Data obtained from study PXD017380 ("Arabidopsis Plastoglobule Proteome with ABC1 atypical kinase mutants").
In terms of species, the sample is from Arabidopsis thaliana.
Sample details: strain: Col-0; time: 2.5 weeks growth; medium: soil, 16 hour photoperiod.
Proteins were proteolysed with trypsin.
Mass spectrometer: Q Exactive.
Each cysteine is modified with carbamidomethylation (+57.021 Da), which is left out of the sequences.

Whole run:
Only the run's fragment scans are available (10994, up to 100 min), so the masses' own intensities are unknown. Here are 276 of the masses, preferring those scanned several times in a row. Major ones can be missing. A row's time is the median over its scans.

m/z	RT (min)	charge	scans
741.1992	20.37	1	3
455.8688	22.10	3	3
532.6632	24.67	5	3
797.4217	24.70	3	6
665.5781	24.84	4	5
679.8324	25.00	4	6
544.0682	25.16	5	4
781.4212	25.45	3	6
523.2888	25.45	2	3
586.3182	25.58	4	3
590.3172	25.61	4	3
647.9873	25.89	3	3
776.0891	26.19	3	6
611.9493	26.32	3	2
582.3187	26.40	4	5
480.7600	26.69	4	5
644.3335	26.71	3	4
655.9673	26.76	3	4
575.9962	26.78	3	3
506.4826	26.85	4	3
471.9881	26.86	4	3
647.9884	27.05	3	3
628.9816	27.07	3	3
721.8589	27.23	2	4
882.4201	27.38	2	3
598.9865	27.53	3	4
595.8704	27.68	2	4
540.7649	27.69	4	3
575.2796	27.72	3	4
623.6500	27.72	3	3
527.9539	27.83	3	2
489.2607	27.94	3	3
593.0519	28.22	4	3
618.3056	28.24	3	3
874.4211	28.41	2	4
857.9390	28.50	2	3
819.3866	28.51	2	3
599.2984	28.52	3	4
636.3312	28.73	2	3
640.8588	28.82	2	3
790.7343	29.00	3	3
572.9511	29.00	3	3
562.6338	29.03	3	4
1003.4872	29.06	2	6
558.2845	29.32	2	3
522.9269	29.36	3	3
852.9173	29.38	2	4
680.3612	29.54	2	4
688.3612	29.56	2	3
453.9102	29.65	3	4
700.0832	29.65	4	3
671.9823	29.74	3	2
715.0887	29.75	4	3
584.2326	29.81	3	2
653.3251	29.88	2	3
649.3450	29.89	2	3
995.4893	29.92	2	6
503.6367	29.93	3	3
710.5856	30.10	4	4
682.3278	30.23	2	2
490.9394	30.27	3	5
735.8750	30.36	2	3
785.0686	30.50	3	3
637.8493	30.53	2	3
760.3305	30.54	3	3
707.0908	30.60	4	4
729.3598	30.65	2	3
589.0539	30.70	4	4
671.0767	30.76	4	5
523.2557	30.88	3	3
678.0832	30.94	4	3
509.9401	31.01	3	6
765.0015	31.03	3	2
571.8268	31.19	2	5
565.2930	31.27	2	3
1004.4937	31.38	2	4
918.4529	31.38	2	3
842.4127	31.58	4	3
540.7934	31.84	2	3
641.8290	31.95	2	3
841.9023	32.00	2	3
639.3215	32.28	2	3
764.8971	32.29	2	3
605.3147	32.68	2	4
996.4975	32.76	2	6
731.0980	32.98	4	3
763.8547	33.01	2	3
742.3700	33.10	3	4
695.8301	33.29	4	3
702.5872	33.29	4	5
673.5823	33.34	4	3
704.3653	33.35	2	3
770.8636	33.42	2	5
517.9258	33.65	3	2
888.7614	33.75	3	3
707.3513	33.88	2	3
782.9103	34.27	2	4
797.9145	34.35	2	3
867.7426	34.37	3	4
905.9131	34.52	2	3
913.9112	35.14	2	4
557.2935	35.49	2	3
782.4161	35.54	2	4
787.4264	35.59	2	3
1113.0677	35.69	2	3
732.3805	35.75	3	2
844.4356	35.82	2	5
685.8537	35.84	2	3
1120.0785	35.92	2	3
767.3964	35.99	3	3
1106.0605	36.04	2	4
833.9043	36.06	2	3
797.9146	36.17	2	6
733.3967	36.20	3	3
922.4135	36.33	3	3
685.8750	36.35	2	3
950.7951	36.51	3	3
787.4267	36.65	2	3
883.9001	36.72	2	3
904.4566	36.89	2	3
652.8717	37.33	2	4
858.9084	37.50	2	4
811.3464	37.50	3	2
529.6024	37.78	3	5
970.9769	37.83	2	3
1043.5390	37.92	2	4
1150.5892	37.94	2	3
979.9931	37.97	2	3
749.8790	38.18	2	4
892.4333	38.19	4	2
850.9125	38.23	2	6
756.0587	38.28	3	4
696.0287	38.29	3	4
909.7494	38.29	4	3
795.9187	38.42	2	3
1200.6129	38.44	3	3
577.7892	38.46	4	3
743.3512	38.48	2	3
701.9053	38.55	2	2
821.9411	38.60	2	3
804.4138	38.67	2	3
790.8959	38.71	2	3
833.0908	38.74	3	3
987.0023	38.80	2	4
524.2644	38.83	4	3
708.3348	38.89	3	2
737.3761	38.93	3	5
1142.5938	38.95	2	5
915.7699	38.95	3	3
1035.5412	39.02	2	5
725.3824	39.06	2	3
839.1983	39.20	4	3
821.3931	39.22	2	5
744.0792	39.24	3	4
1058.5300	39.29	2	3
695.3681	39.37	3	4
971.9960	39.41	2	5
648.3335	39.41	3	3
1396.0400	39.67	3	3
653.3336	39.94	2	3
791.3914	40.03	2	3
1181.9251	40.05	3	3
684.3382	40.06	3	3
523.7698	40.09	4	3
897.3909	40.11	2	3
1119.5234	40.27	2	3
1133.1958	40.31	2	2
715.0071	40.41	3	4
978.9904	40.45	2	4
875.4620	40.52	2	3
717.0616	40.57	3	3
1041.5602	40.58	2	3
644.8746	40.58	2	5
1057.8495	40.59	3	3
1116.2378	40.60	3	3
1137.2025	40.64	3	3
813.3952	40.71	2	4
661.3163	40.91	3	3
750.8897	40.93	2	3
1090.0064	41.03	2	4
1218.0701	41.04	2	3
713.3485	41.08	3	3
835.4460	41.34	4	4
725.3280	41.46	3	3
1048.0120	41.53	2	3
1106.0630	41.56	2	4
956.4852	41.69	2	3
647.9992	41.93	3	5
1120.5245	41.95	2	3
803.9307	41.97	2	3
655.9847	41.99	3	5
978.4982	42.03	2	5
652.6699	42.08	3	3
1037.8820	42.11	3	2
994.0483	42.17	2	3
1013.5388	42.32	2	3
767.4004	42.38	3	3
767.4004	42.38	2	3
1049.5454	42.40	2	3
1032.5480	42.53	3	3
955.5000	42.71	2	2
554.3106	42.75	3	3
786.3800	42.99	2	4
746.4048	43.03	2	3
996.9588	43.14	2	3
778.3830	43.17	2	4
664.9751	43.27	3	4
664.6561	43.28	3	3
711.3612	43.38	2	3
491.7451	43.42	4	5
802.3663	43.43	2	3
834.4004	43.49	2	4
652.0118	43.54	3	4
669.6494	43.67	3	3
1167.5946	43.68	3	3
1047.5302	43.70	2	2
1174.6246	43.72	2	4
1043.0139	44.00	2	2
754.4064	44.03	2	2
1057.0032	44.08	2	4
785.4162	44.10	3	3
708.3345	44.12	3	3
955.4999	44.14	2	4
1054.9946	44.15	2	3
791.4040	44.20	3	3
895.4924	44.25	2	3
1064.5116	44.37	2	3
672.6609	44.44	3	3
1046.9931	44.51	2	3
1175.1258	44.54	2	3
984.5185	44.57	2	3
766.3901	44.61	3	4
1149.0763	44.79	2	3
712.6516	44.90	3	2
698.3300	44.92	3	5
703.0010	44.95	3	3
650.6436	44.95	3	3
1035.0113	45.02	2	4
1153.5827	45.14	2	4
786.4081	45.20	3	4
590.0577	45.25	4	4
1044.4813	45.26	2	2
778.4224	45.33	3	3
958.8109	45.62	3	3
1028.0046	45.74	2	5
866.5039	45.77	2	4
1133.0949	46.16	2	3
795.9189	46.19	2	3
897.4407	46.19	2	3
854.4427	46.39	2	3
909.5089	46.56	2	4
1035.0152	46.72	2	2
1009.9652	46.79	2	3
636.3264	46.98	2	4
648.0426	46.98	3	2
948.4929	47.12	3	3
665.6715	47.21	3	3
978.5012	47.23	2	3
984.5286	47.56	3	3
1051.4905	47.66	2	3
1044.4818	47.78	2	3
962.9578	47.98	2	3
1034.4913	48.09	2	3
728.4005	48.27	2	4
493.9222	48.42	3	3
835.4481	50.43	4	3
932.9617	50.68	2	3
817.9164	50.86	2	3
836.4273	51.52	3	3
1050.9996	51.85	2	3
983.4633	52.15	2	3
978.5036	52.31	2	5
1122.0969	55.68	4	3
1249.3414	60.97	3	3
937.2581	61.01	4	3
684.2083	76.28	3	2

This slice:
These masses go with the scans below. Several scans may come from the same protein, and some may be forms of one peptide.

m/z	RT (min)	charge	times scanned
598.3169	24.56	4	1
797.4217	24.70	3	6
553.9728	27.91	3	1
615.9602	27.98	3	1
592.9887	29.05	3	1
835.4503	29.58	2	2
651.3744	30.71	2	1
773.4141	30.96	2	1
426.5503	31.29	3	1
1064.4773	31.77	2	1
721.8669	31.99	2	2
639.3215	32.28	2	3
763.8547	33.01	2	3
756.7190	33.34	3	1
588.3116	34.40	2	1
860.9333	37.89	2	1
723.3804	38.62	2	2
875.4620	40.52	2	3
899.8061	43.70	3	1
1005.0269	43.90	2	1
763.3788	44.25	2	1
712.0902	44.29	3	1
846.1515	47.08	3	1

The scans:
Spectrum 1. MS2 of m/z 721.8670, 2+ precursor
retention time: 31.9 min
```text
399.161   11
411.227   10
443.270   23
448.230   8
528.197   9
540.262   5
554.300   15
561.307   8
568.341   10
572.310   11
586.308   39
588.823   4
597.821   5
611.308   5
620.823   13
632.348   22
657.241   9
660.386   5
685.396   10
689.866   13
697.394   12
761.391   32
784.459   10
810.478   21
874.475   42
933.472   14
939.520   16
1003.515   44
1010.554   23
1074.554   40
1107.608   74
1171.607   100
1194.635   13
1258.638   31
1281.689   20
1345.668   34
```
Labelled peaks:
| m/z | ion |
|---|---|
| 632.348 | y6 |
| 761.391 | y7 +E |
| 874.475 | y8 +L |
| 1003.515 | y9 +E |
| 1074.554 | y10 +A |
| 1171.607 | y11 +P |
| 586.308 | y11^2 |
| 1258.638 | y12 +S |
| 1345.668 | y13 +S |
| 620.823 | y12-H2O^2 |
| 411.227 | int PAEL |
Rank 1: PSSPAELESLMGPK
Estimated confidence: weak, 45%
Competing matches: PSSPAELEALM[Oxidation]GPK, weak, 40%
Protein: Glycine cleavage system H protein 1, mitochondrial (GDH1, P25855), if the peptide is right

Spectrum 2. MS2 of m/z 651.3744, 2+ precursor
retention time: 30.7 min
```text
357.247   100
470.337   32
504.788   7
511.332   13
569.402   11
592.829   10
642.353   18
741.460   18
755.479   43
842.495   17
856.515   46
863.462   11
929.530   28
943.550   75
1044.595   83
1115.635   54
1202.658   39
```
Labelled peaks:
| m/z | ion |
|---|---|
| 357.247 | y3 +PIK |
| 470.337 | y4 +L |
| 569.402 | y5 +V |
| 755.479 | y7 +GE |
| 856.515 | y8 +T |
| 943.550 | y9 +S |
| 1044.595 | y10 +T |
| 1115.635 | y11 +A |
| 1202.658 | y12 +S |
| 592.829 | y12-H2O^2 |
| 642.353 | precursor-H2O^2 |
Rank 1: VSATSTGEVLPIK
Estimated confidence: very strong, 99%
Competing matches: none in contention
Protein: Photosystem I reaction center subunit VI-1, chloroplastic (PSAH1, Q9SUI7)

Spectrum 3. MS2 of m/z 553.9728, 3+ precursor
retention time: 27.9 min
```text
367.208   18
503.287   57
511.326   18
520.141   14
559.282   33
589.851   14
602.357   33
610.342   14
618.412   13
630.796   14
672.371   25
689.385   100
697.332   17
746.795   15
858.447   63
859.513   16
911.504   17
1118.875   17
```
Labelled peaks:
| m/z | ion |
|---|---|
| 503.287 | y4 |
| 602.357 | y5 +V |
| 689.385 | y6 +S |
| 559.282 | b6 |
| 672.371 | b7 +I |
| 858.447 | b9 +EG |
| 367.208 | b4-H2O |
Rank 1: KAQGSSIEGISVVQEK
Estimated confidence: strong, 90%
Competing matches: none in contention
Protein: At5g57040 (GLXI-LIKE, Q9LTR8)

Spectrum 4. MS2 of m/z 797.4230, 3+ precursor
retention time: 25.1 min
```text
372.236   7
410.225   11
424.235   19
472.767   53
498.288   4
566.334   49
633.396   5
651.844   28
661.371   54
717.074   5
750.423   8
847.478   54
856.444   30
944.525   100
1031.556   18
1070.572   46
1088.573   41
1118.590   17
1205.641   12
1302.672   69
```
Labelled peaks:
| m/z | ion |
|---|---|
| 566.334 | y5 |
| 750.423 | y7 +PS |
| 847.478 | y8 +P |
| 424.235 | y8^2 |
| 944.525 | y9 +P |
| 472.767 | y9^2 |
| 1031.556 | y10 +S |
| 1118.590 | y11 +S |
| 1205.641 | y12 +S |
| 1302.672 | y13 +P |
| 651.844 | y13^2 |
| 856.444 | y17^2 |
| 1088.573 | b10 |
| 661.371 | b6-H2O |
| 1070.572 | b10-H2O |
Rank 1: EPQKPVPPSQPSSSPPPSPPPQK
Estimated confidence: strong, 90%
Competing matches: none in contention
Protein: Light-harvesting complex-like protein OHP2, chloroplastic (OHP2, Q9FEC1)

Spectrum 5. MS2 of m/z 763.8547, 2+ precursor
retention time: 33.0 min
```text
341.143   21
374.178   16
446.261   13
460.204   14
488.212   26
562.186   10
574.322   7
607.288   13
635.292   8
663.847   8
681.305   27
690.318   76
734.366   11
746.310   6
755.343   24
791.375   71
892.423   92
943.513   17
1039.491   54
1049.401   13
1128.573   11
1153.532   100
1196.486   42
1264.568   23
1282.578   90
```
Labelled peaks:
| m/z | ion |
|---|---|
| 446.261 | y4 |
| 574.322 | y5 +Q |
| 791.375 | y7 +GC |
| 892.423 | y8 +T |
| 1039.491 | y9 +F |
| 1153.532 | y10 +N |
| 1282.578 | y11 +E |
| 690.318 | y12^2 +P |
| 374.178 | b3 +FPE |
| 488.212 | b4 +N |
| 635.292 | b5 +F |
| 1196.486 | b10 |
| 1264.568 | y11-H2O |
| 681.305 | y12-H2O^2 |
| 607.288 | a5 |
| 755.343 | precursor-NH3^2 |
Rank 1: FPENFTGCQDLAK
Estimated confidence: very strong, 99%
Competing matches: none in contention
Protein: Photosystem I reaction center subunit N, chloroplastic (PSAN, P49107)

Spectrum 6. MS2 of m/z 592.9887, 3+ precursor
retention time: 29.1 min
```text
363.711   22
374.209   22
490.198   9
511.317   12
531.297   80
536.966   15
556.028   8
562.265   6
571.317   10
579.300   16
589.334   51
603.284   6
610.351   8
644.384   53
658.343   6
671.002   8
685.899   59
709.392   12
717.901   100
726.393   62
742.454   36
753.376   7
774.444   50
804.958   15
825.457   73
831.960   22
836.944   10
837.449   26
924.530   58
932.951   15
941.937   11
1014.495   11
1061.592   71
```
Labelled peaks:
| m/z | ion |
|---|---|
| 589.334 | y6 |
| 726.393 | y7 +H |
| 825.457 | y8 +V |
| 924.530 | y9 +V |
| 1061.592 | y10 +H |
| 531.297 | y10^2 |
| 644.384 | y12^2 +LI |
| 717.901 | y13^2 +M[Oxidation] |
| 774.444 | y14^2 +I |
| 831.960 | y15^2 +D |
| 490.198 | b4 |
| 603.284 | b5 +L |
| 571.317 | y6-H2O |
| 685.899 | y13-CH4SO^2 |
| 709.392 | y13-NH3^2 |
Rank 1: NDIM[Oxidation]LIHVVHGQGSIK
Estimated confidence: very strong, 99%
Competing matches: none in contention
Protein: ATP synthase protein YMF19 (YMF19, P93303)

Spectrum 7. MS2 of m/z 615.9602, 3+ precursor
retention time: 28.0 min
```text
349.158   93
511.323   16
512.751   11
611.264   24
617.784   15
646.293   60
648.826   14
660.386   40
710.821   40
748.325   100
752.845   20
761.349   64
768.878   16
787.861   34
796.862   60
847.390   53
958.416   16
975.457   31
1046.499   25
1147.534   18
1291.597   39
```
Labelled peaks: nothing assigned
Rank 1: not identified

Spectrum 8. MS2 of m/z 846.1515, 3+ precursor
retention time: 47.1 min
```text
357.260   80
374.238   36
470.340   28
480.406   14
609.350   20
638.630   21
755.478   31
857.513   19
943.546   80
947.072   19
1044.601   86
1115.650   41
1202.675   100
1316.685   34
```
Relative to scan 2, the neutral mass is about 1234.70 Da heavier. The peaks in common include scan 2's y4, y7, y9, y10, y11 and y12.
Labelled peaks:
| m/z | ion |
|---|---|
| 357.260 | y3 +PIK |
| 470.340 | y4 +L |
| 755.478 | y7 +GEV |
| 943.546 | y9 +ST |
| 1044.601 | y10 +T |
| 1115.650 | y11 +A |
| 1202.675 | y12 +S |
| 374.238 | b3 +FLI |
Rank 1: FLILGGGSLLTYVSATSTGEVLPIK
Estimated confidence: strong, 90%
Competing matches: none in contention
Protein: Photosystem I reaction center subunit VI-1, chloroplastic (PSAH1, Q9SUI7)

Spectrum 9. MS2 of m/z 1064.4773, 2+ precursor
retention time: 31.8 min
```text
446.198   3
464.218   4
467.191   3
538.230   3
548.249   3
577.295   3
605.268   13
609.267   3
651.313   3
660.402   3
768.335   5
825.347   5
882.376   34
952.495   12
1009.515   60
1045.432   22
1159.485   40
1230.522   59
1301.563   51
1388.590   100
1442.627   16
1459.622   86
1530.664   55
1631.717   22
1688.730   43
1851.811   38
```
Labelled peaks:
| m/z | ion |
|---|---|
| 548.249 | y5 |
| 605.268 | y6 +G |
| 768.335 | y7 +Y |
| 825.347 | y8 +G |
| 882.376 | y9 +G |
| 1045.432 | y10 +Y |
| 1159.485 | y11 +N |
| 1230.522 | y12 +A |
| 1301.563 | y13 +A |
| 1388.590 | y14 +S |
| 1459.622 | y15 +A |
| 1530.664 | y16 +A |
| 1631.717 | y17 +T |
| 1688.730 | y18 +G |
| 1851.811 | y19 +Y |
| 651.313 | b6-H2O |
Rank 1: IYYGTAASAANYGGYGGNSDR
Estimated confidence: very strong, 99%
Competing matches: none in contention
Protein: Thylakoid lumenal 19 kDa protein, chloroplastic (At3g63540, P82658)

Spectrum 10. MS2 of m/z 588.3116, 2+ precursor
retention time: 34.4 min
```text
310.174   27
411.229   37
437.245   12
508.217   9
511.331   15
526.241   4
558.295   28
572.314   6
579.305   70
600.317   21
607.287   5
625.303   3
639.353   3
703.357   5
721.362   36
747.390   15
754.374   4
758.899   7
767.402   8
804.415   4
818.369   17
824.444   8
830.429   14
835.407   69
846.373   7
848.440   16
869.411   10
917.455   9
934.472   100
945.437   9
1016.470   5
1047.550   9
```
Labelled peaks:
| m/z | ion |
|---|---|
| 310.174 | y2 +YK |
| 411.229 | y3 +T |
| 558.295 | y4 +F |
| 721.362 | y5 +Y |
| 835.407 | y6 +N |
| 934.472 | y7 +V |
| 1047.550 | y8 +I |
| 703.357 | y5-H2O |
| 818.369 | y6-NH3 |
| 917.455 | y7-NH3 |
| 437.245 | b4-H2O |
| 600.317 | b5-H2O |
| 747.390 | b6-H2O |
| 848.440 | b7-H2O |
| 579.305 | precursor-H2O^2 |
Rank 1: QIVNYFTYK
Estimated confidence: very strong, 99%
Competing matches: none in contention
Protein: Chaperonin-like RbcX protein 2, chloroplastic (RBCX2, Q8L9X2)

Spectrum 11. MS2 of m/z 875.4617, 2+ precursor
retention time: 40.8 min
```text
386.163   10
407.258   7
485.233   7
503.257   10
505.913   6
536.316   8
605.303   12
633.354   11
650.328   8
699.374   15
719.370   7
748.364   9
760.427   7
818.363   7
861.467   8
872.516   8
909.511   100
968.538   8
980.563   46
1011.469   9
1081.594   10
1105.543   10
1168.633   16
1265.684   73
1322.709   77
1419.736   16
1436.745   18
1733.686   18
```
Labelled peaks:
| m/z | ion |
|---|---|
| 407.258 | y3 +FLK |
| 536.316 | y4 +E |
| 699.374 | y5 +Y |
| 909.511 | y7 +PI |
| 980.563 | y8 +A |
| 1081.594 | y9 +T |
| 1168.633 | y10 +S |
| 1265.684 | y11 +P |
| 633.354 | y11^2 |
| 1322.709 | y12 +G |
| 1436.745 | y13 +N |
| 485.233 | b5 |
| 1419.736 | y13-NH3 |
Rank 1: VDVNGPSTAPIYEFLK
Estimated confidence: very strong, 99%
Competing matches: none in contention
Protein: Phospholipid hydroperoxide glutathione peroxidase 1, chloroplastic (GPX1, P52032)

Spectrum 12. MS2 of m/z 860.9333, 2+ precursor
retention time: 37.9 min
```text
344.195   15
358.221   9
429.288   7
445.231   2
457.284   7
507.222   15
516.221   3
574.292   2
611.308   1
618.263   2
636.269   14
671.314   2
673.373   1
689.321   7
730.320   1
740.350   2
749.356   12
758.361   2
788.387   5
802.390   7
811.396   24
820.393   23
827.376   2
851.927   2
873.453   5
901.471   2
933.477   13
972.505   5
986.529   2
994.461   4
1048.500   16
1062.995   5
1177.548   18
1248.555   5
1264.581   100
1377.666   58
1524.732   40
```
Labelled peaks:
| m/z | ion |
|---|---|
| 507.222 | y4 |
| 636.269 | y5 +E |
| 749.356 | y6 +L |
| 820.393 | y7 +A |
| 933.477 | y8 +I |
| 1048.500 | y9 +D |
| 1177.548 | y10 +E |
| 1264.581 | y11 +S |
| 1377.666 | y12 +I |
| 1524.732 | y13 +F |
| 811.396 | y14^2 +P |
| 344.195 | b3 +VPF |
| 457.284 | b4 +I |
| 788.387 | b7 +SED |
| 901.471 | b8 +I |
| 972.505 | b9 +A |
| 618.263 | y5-H2O |
| 802.390 | y7-H2O |
| 429.288 | a4 |
| 851.927 | precursor-H2O^2 |
| 574.292 | int PFISE |
| 689.321 | int PFISED |
Rank 1: VPFISEDIALECE[Methyl]GK
Estimated confidence: moderate, 80%
Competing matches: none in contention
Protein: Photosystem I reaction center subunit N, chloroplastic (PSAN, P49107), if the peptide is right

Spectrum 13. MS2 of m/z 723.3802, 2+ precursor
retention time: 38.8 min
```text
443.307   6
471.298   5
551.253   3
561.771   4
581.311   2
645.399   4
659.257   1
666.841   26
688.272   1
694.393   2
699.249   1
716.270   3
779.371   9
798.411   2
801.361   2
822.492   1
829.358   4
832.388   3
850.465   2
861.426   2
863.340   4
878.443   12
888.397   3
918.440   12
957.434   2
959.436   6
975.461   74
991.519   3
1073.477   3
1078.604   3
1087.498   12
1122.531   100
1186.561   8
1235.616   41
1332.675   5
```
Labelled peaks:
| m/z | ion |
|---|---|
| 471.298 | y4 |
| 861.426 | y7 +E[Methyl]SC |
| 1235.616 | y10 +NFL |
| 1332.675 | y11 +P |
| 666.841 | y11^2 |
| 975.461 | b8 |
| 1186.561 | b10 +PN |
| 798.411 | b7-NH3 |
| 957.434 | b8-H2O |
Rank 1: LPNFLE[Methyl]SCPNLK
Estimated confidence: very weak, 35%
Competing matches: none in contention
Protein: FBD domain-containing protein (C24_LOCUS22885, A0A5S9Y8L9), if the peptide is right

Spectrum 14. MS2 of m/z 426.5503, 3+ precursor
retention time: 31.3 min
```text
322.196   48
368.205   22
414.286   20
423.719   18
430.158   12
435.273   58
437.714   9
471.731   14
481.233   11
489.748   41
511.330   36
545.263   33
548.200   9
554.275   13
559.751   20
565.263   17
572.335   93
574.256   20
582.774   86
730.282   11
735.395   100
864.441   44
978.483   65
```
Labelled peaks:
| m/z | ion |
|---|---|
| 435.273 | y3 +LFR |
| 572.335 | y4 +H |
| 735.395 | y5 +Y |
| 368.205 | y5^2 |
| 864.441 | y6 +E |
| 978.483 | y7 +N |
| 489.748 | y7^2 |
| 554.275 | y8^2 +E |
| 582.774 | y9^2 +G |
| 423.719 | y6-H2O^2 |
| 481.233 | y7-NH3^2 |
| 545.263 | y8-H2O^2 |
| 574.256 | y9-NH3^2 |
| 430.158 | int GENE |
Rank 1: LGENEYHLFR
Estimated confidence: very strong, 99%
Competing matches: none in contention
Protein: 10 kDa chaperonin, mitochondrial (CPN10, P34893)

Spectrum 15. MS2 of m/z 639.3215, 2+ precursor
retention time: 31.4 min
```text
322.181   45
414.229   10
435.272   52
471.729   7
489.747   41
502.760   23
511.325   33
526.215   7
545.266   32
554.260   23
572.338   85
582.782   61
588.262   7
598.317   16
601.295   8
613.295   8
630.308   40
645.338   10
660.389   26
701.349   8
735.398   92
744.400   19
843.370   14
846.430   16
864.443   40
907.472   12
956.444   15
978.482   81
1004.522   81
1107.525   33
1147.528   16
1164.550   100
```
The same neutral mass as scan 14, at another charge and at about the same time. The peaks in common include that scan's y3, y4, y5, y6, y7, y7^2 and y9^2.
Labelled peaks:
| m/z | ion |
|---|---|
| 435.272 | y3 +LFR |
| 572.338 | y4 +H |
| 735.398 | y5 +Y |
| 864.443 | y6 +E |
| 978.482 | y7 +N |
| 489.747 | y7^2 |
| 1107.525 | y8 +E |
| 554.260 | y8^2 |
| 1164.550 | y9 +G |
| 582.782 | y9^2 |
| 843.370 | b7 |
| 956.444 | b8 +L |
| 846.430 | y6-H2O |
| 545.266 | y8-H2O^2 |
| 1147.528 | y9-NH3 |
| 526.215 | b5-NH3 |
| 630.308 | precursor-H2O^2 |
Rank 1: LGENEYHLFR
Estimated confidence: very strong, 99%
Competing matches: none in contention
Protein: 10 kDa chaperonin, mitochondrial (CPN10, P34893)

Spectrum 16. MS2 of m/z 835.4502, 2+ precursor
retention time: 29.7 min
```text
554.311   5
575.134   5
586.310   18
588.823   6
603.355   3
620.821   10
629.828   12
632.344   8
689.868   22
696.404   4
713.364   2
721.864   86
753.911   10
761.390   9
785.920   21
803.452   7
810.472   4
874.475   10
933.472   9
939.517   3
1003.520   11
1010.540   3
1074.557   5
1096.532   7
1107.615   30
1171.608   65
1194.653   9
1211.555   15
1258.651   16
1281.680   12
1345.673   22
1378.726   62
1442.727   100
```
Labelled peaks:
| m/z | ion |
|---|---|
| 632.344 | y6 |
| 761.390 | y7 +E |
| 874.475 | y8 +L |
| 1003.520 | y9 +E |
| 1074.557 | y10 +A |
| 1171.608 | y11 +P |
| 586.310 | y11^2 |
| 1258.651 | y12 +S |
| 629.828 | y12^2 |
| 1345.673 | y13 +S |
| 1442.727 | y14 +P |
| 721.864 | y14^2 |
| 785.920 | y15^2 +K |
| 620.821 | y12-H2O^2 |
Rank 1: VKPSSPAELESLMGPK
Estimated confidence: weak, 60%
Competing matches: VKPSSPAELEALM[Oxidation]GPK, very weak, 30%
Protein: Glycine cleavage system H protein 1, mitochondrial (GDH1, P25855), if the peptide is right

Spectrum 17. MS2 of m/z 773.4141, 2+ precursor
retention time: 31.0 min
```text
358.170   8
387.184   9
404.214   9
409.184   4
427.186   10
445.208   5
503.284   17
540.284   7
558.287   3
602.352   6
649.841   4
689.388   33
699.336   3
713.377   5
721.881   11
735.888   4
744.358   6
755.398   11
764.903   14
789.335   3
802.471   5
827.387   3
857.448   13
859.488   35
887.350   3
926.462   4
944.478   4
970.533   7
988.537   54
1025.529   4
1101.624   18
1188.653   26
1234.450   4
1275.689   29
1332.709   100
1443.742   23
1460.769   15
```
Labelled peaks: nothing assigned
Rank 1: no reliable match

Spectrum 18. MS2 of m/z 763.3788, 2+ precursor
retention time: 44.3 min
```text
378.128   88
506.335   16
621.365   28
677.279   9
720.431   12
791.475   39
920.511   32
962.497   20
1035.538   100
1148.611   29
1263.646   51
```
Labelled peaks:
| m/z | ion |
|---|---|
| 506.335 | y4 |
| 621.365 | y5 +D |
| 720.431 | y6 +V |
| 791.475 | y7 +A |
| 920.511 | y8 +E |
| 1035.538 | y9 +D |
| 1148.611 | y10 +L |
| 1263.646 | y11 +D |
| 378.128 | b3 +FDD |
Rank 1: FDDLDEAVDFLVK
Estimated confidence: very strong, 99%
Competing matches: none in contention
Protein: Protein CHLORORESPIRATORY REDUCTION 7, chloroplastic (CRR7, Q9FL87)

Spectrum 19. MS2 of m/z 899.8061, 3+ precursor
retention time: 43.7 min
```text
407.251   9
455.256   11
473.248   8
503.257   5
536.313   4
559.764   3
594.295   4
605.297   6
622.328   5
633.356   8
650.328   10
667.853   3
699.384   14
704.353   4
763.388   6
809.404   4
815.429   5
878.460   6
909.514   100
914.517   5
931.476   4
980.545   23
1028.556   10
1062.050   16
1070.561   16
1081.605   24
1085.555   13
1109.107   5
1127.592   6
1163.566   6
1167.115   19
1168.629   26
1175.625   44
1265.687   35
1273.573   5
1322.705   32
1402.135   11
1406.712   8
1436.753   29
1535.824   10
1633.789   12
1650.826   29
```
Against scan 11, this peptide measures about 947.49 Da heavier. Recurring here: that scan's y7, y8, y9, y10, y11, y11^2, y12 and y13.
Labelled peaks:
| m/z | ion |
|---|---|
| 536.313 | y4 |
| 699.384 | y5 +Y |
| 909.514 | y7 +PI |
| 455.256 | y7^2 |
| 980.545 | y8 +A |
| 1081.605 | y9 +T |
| 1168.629 | y10 +S |
| 1265.687 | y11 +P |
| 633.356 | y11^2 |
| 1322.705 | y12 +G |
| 1436.753 | y13 +N |
| 1535.824 | y14 +V |
| 1650.826 | y15 +D |
| 1070.561 | y19^2 |
| 1175.625 | y21^2 +PI |
| 1062.050 | y19-NH3^2 |
| 1167.115 | y21-NH3^2 |
| 931.476 | b8-NH3 |
| 622.328 | b11-H2O^2 |
| 503.257 | int PIYE |
Rank 1: AEFPIFDKVDVNGPSTAPIYEFLK
Estimated confidence: very strong, 99%
Competing matches: none in contention
Protein: Phospholipid hydroperoxide glutathione peroxidase 1, chloroplastic (GPX1, P52032)

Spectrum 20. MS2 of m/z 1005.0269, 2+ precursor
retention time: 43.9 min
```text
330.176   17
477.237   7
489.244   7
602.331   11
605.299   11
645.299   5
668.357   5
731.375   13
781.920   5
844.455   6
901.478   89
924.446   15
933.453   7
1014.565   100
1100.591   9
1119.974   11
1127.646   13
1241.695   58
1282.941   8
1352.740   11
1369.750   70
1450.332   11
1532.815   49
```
Labelled peaks:
| m/z | ion |
|---|---|
| 489.244 | y4 |
| 602.331 | y5 +I |
| 731.375 | y6 +E |
| 844.455 | y7 +L |
| 901.478 | y8 +G |
| 1014.565 | y9 +L |
| 1127.646 | y10 +I |
| 1241.695 | y11 +N |
| 1369.750 | y12 +Q |
| 1532.815 | y13 +Y |
| 477.237 | b4 |
| 1352.740 | y12-NH3 |
Rank 1: SLEFYQNILGLEINEAR
Estimated confidence: very strong, 99%
Competing matches: none in contention
Protein: At5g57040 (GLXI-LIKE, Q9LTR8)

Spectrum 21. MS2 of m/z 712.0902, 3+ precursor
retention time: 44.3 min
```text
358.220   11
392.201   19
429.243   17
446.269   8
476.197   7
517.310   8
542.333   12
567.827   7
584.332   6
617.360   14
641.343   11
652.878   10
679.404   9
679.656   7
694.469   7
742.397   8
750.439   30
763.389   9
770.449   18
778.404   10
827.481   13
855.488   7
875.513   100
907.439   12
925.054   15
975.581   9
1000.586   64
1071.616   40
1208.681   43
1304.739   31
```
Labelled peaks:
| m/z | ion |
|---|---|
| 446.269 | y3 +WIK |
| 517.310 | y4 +A |
| 1000.586 | y9 |
| 1071.616 | y10 +A |
| 1208.681 | y11 +H |
| 770.449 | y14^2 +FAL |
| 875.513 | y16^2 +PL |
| 925.054 | y17^2 +V |
| 567.827 | b11^2 |
| 429.243 | y3-NH3 |
| 1304.739 | y12-NH3 |
| 652.878 | y12-NH3^2 |
| 542.333 | int PLFAL |
Rank 1: SVVVPLFALHAPSSIVAWIK
Estimated confidence: strong, 90%
Competing matches: none in contention
Protein: Cold-regulated 413 inner membrane protein 1, chloroplastic (COR413IM1, Q94AL8)

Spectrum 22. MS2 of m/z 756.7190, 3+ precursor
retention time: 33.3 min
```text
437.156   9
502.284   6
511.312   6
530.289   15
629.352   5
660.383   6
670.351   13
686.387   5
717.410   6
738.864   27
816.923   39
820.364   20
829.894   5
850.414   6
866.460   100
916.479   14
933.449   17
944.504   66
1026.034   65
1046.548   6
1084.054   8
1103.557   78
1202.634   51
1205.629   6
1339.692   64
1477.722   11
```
Labelled peaks:
| m/z | ion |
|---|---|
| 820.364 | y6 |
| 933.449 | y7 +L |
| 1046.548 | y8 +L |
| 1103.557 | y9 +G |
| 1202.634 | y10 +V |
| 1339.692 | y11 +H |
| 670.351 | y11^2 |
| 738.864 | y12^2 +H |
| 816.923 | y14^2 +GV |
| 866.460 | y15^2 +V |
| 944.504 | y17^2 +GV |
| 1026.034 | y18^2 +Y |
Rank 1: TDYGVVGVHHVGLLCENLER as its M+1 isotope
Estimated confidence: very strong, 99%
Competing matches: none in contention
Protein: At5g57040 (GLXI-LIKE, Q9LTR8)

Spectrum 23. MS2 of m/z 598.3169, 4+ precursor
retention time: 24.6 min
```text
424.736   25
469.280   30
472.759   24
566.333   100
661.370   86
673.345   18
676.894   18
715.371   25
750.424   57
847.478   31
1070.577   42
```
Same neutral mass as scan 4, at another charge. The peaks in common include that scan's y5, y7, y8 and y9^2.
Labelled peaks:
| m/z | ion |
|---|---|
| 469.280 | y4 |
| 566.333 | y5 +P |
| 750.424 | y7 +PS |
| 847.478 | y8 +P |
| 472.759 | y9^2 +P |
| 661.370 | b6-H2O |
| 1070.577 | b10-H2O |
| 715.371 | b14-NH3^2 |
Rank 1: EPQKPVPPSQPSSSPPPSPPPQK
Estimated confidence: weak, 60%
Competing matches: none in contention
Protein: Light-harvesting complex-like protein OHP2, chloroplastic (OHP2, Q9FEC1), if the peptide is right

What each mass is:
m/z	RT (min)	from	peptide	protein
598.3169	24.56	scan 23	EPQKPVPPSQPSSSPPPSPPPQK (uncertain)	OHP2, if the peptide is right
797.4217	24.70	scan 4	EPQKPVPPSQPSSSPPPSPPPQK	OHP2
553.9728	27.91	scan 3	KAQGSSIEGISVVQEK	GLXI-LIKE
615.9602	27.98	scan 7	no label	-
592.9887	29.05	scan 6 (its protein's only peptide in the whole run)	NDIM[Oxidation]LIHVVHGQGSIK	YMF19 (rests on one peptide)
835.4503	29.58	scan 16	VKPSSPAELESLMGPK (uncertain)	GDH1, if the peptide is right
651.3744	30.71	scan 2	VSATSTGEVLPIK	PSAH1
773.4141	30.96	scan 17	no label	-
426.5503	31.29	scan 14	LGENEYHLFR	CPN10
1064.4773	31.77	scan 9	IYYGTAASAANYGGYGGNSDR	At3g63540
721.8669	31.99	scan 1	PSSPAELESLMGPK (only a guess)	GDH1, if the peptide is right
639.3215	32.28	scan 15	LGENEYHLFR	CPN10
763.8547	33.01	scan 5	FPENFTGCQDLAK	PSAN
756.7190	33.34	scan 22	TDYGVVGVHHVGLLCENLER as its M+1 isotope	GLXI-LIKE
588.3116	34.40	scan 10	QIVNYFTYK	RBCX2
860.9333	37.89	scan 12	VPFISEDIALECE[Methyl]GK (uncertain)	PSAN, if the peptide is right
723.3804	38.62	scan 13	LPNFLE[Methyl]SCPNLK (only a guess)	FBD domain-containing protein (A0A5S9Y8L9), if the peptide is right
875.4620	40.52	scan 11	VDVNGPSTAPIYEFLK	GPX1
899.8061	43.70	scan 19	AEFPIFDKVDVNGPSTAPIYEFLK	GPX1
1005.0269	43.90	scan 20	SLEFYQNILGLEINEAR	GLXI-LIKE
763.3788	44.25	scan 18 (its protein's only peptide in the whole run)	FDDLDEAVDFLVK	CRR7 (rests on one peptide)
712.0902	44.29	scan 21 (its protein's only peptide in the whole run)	SVVVPLFALHAPSSIVAWIK	COR413IM1 (rests on one peptide)
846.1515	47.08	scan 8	FLILGGGSLLTYVSATSTGEVLPIK	PSAH1

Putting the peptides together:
- Scans 2 and 8: 2 peptides of Photosystem I reaction center subunit VI-1, chloroplastic (PSAH1, Q9SUI7). These scans cover residues 106-130 of its 145 residues.
- Scans 3, 20 and 22: 3 peptides of At5g57040 (GLXI-LIKE, Q9LTR8). These scans cover residues 51-66 and 72-108 of its 197 residues.
- Scans 11 and 19: 2 peptides of Phospholipid hydroperoxide glutathione peroxidase 1, chloroplastic (GPX1, P52032). These scans cover residues 164-187 of its 236 residues.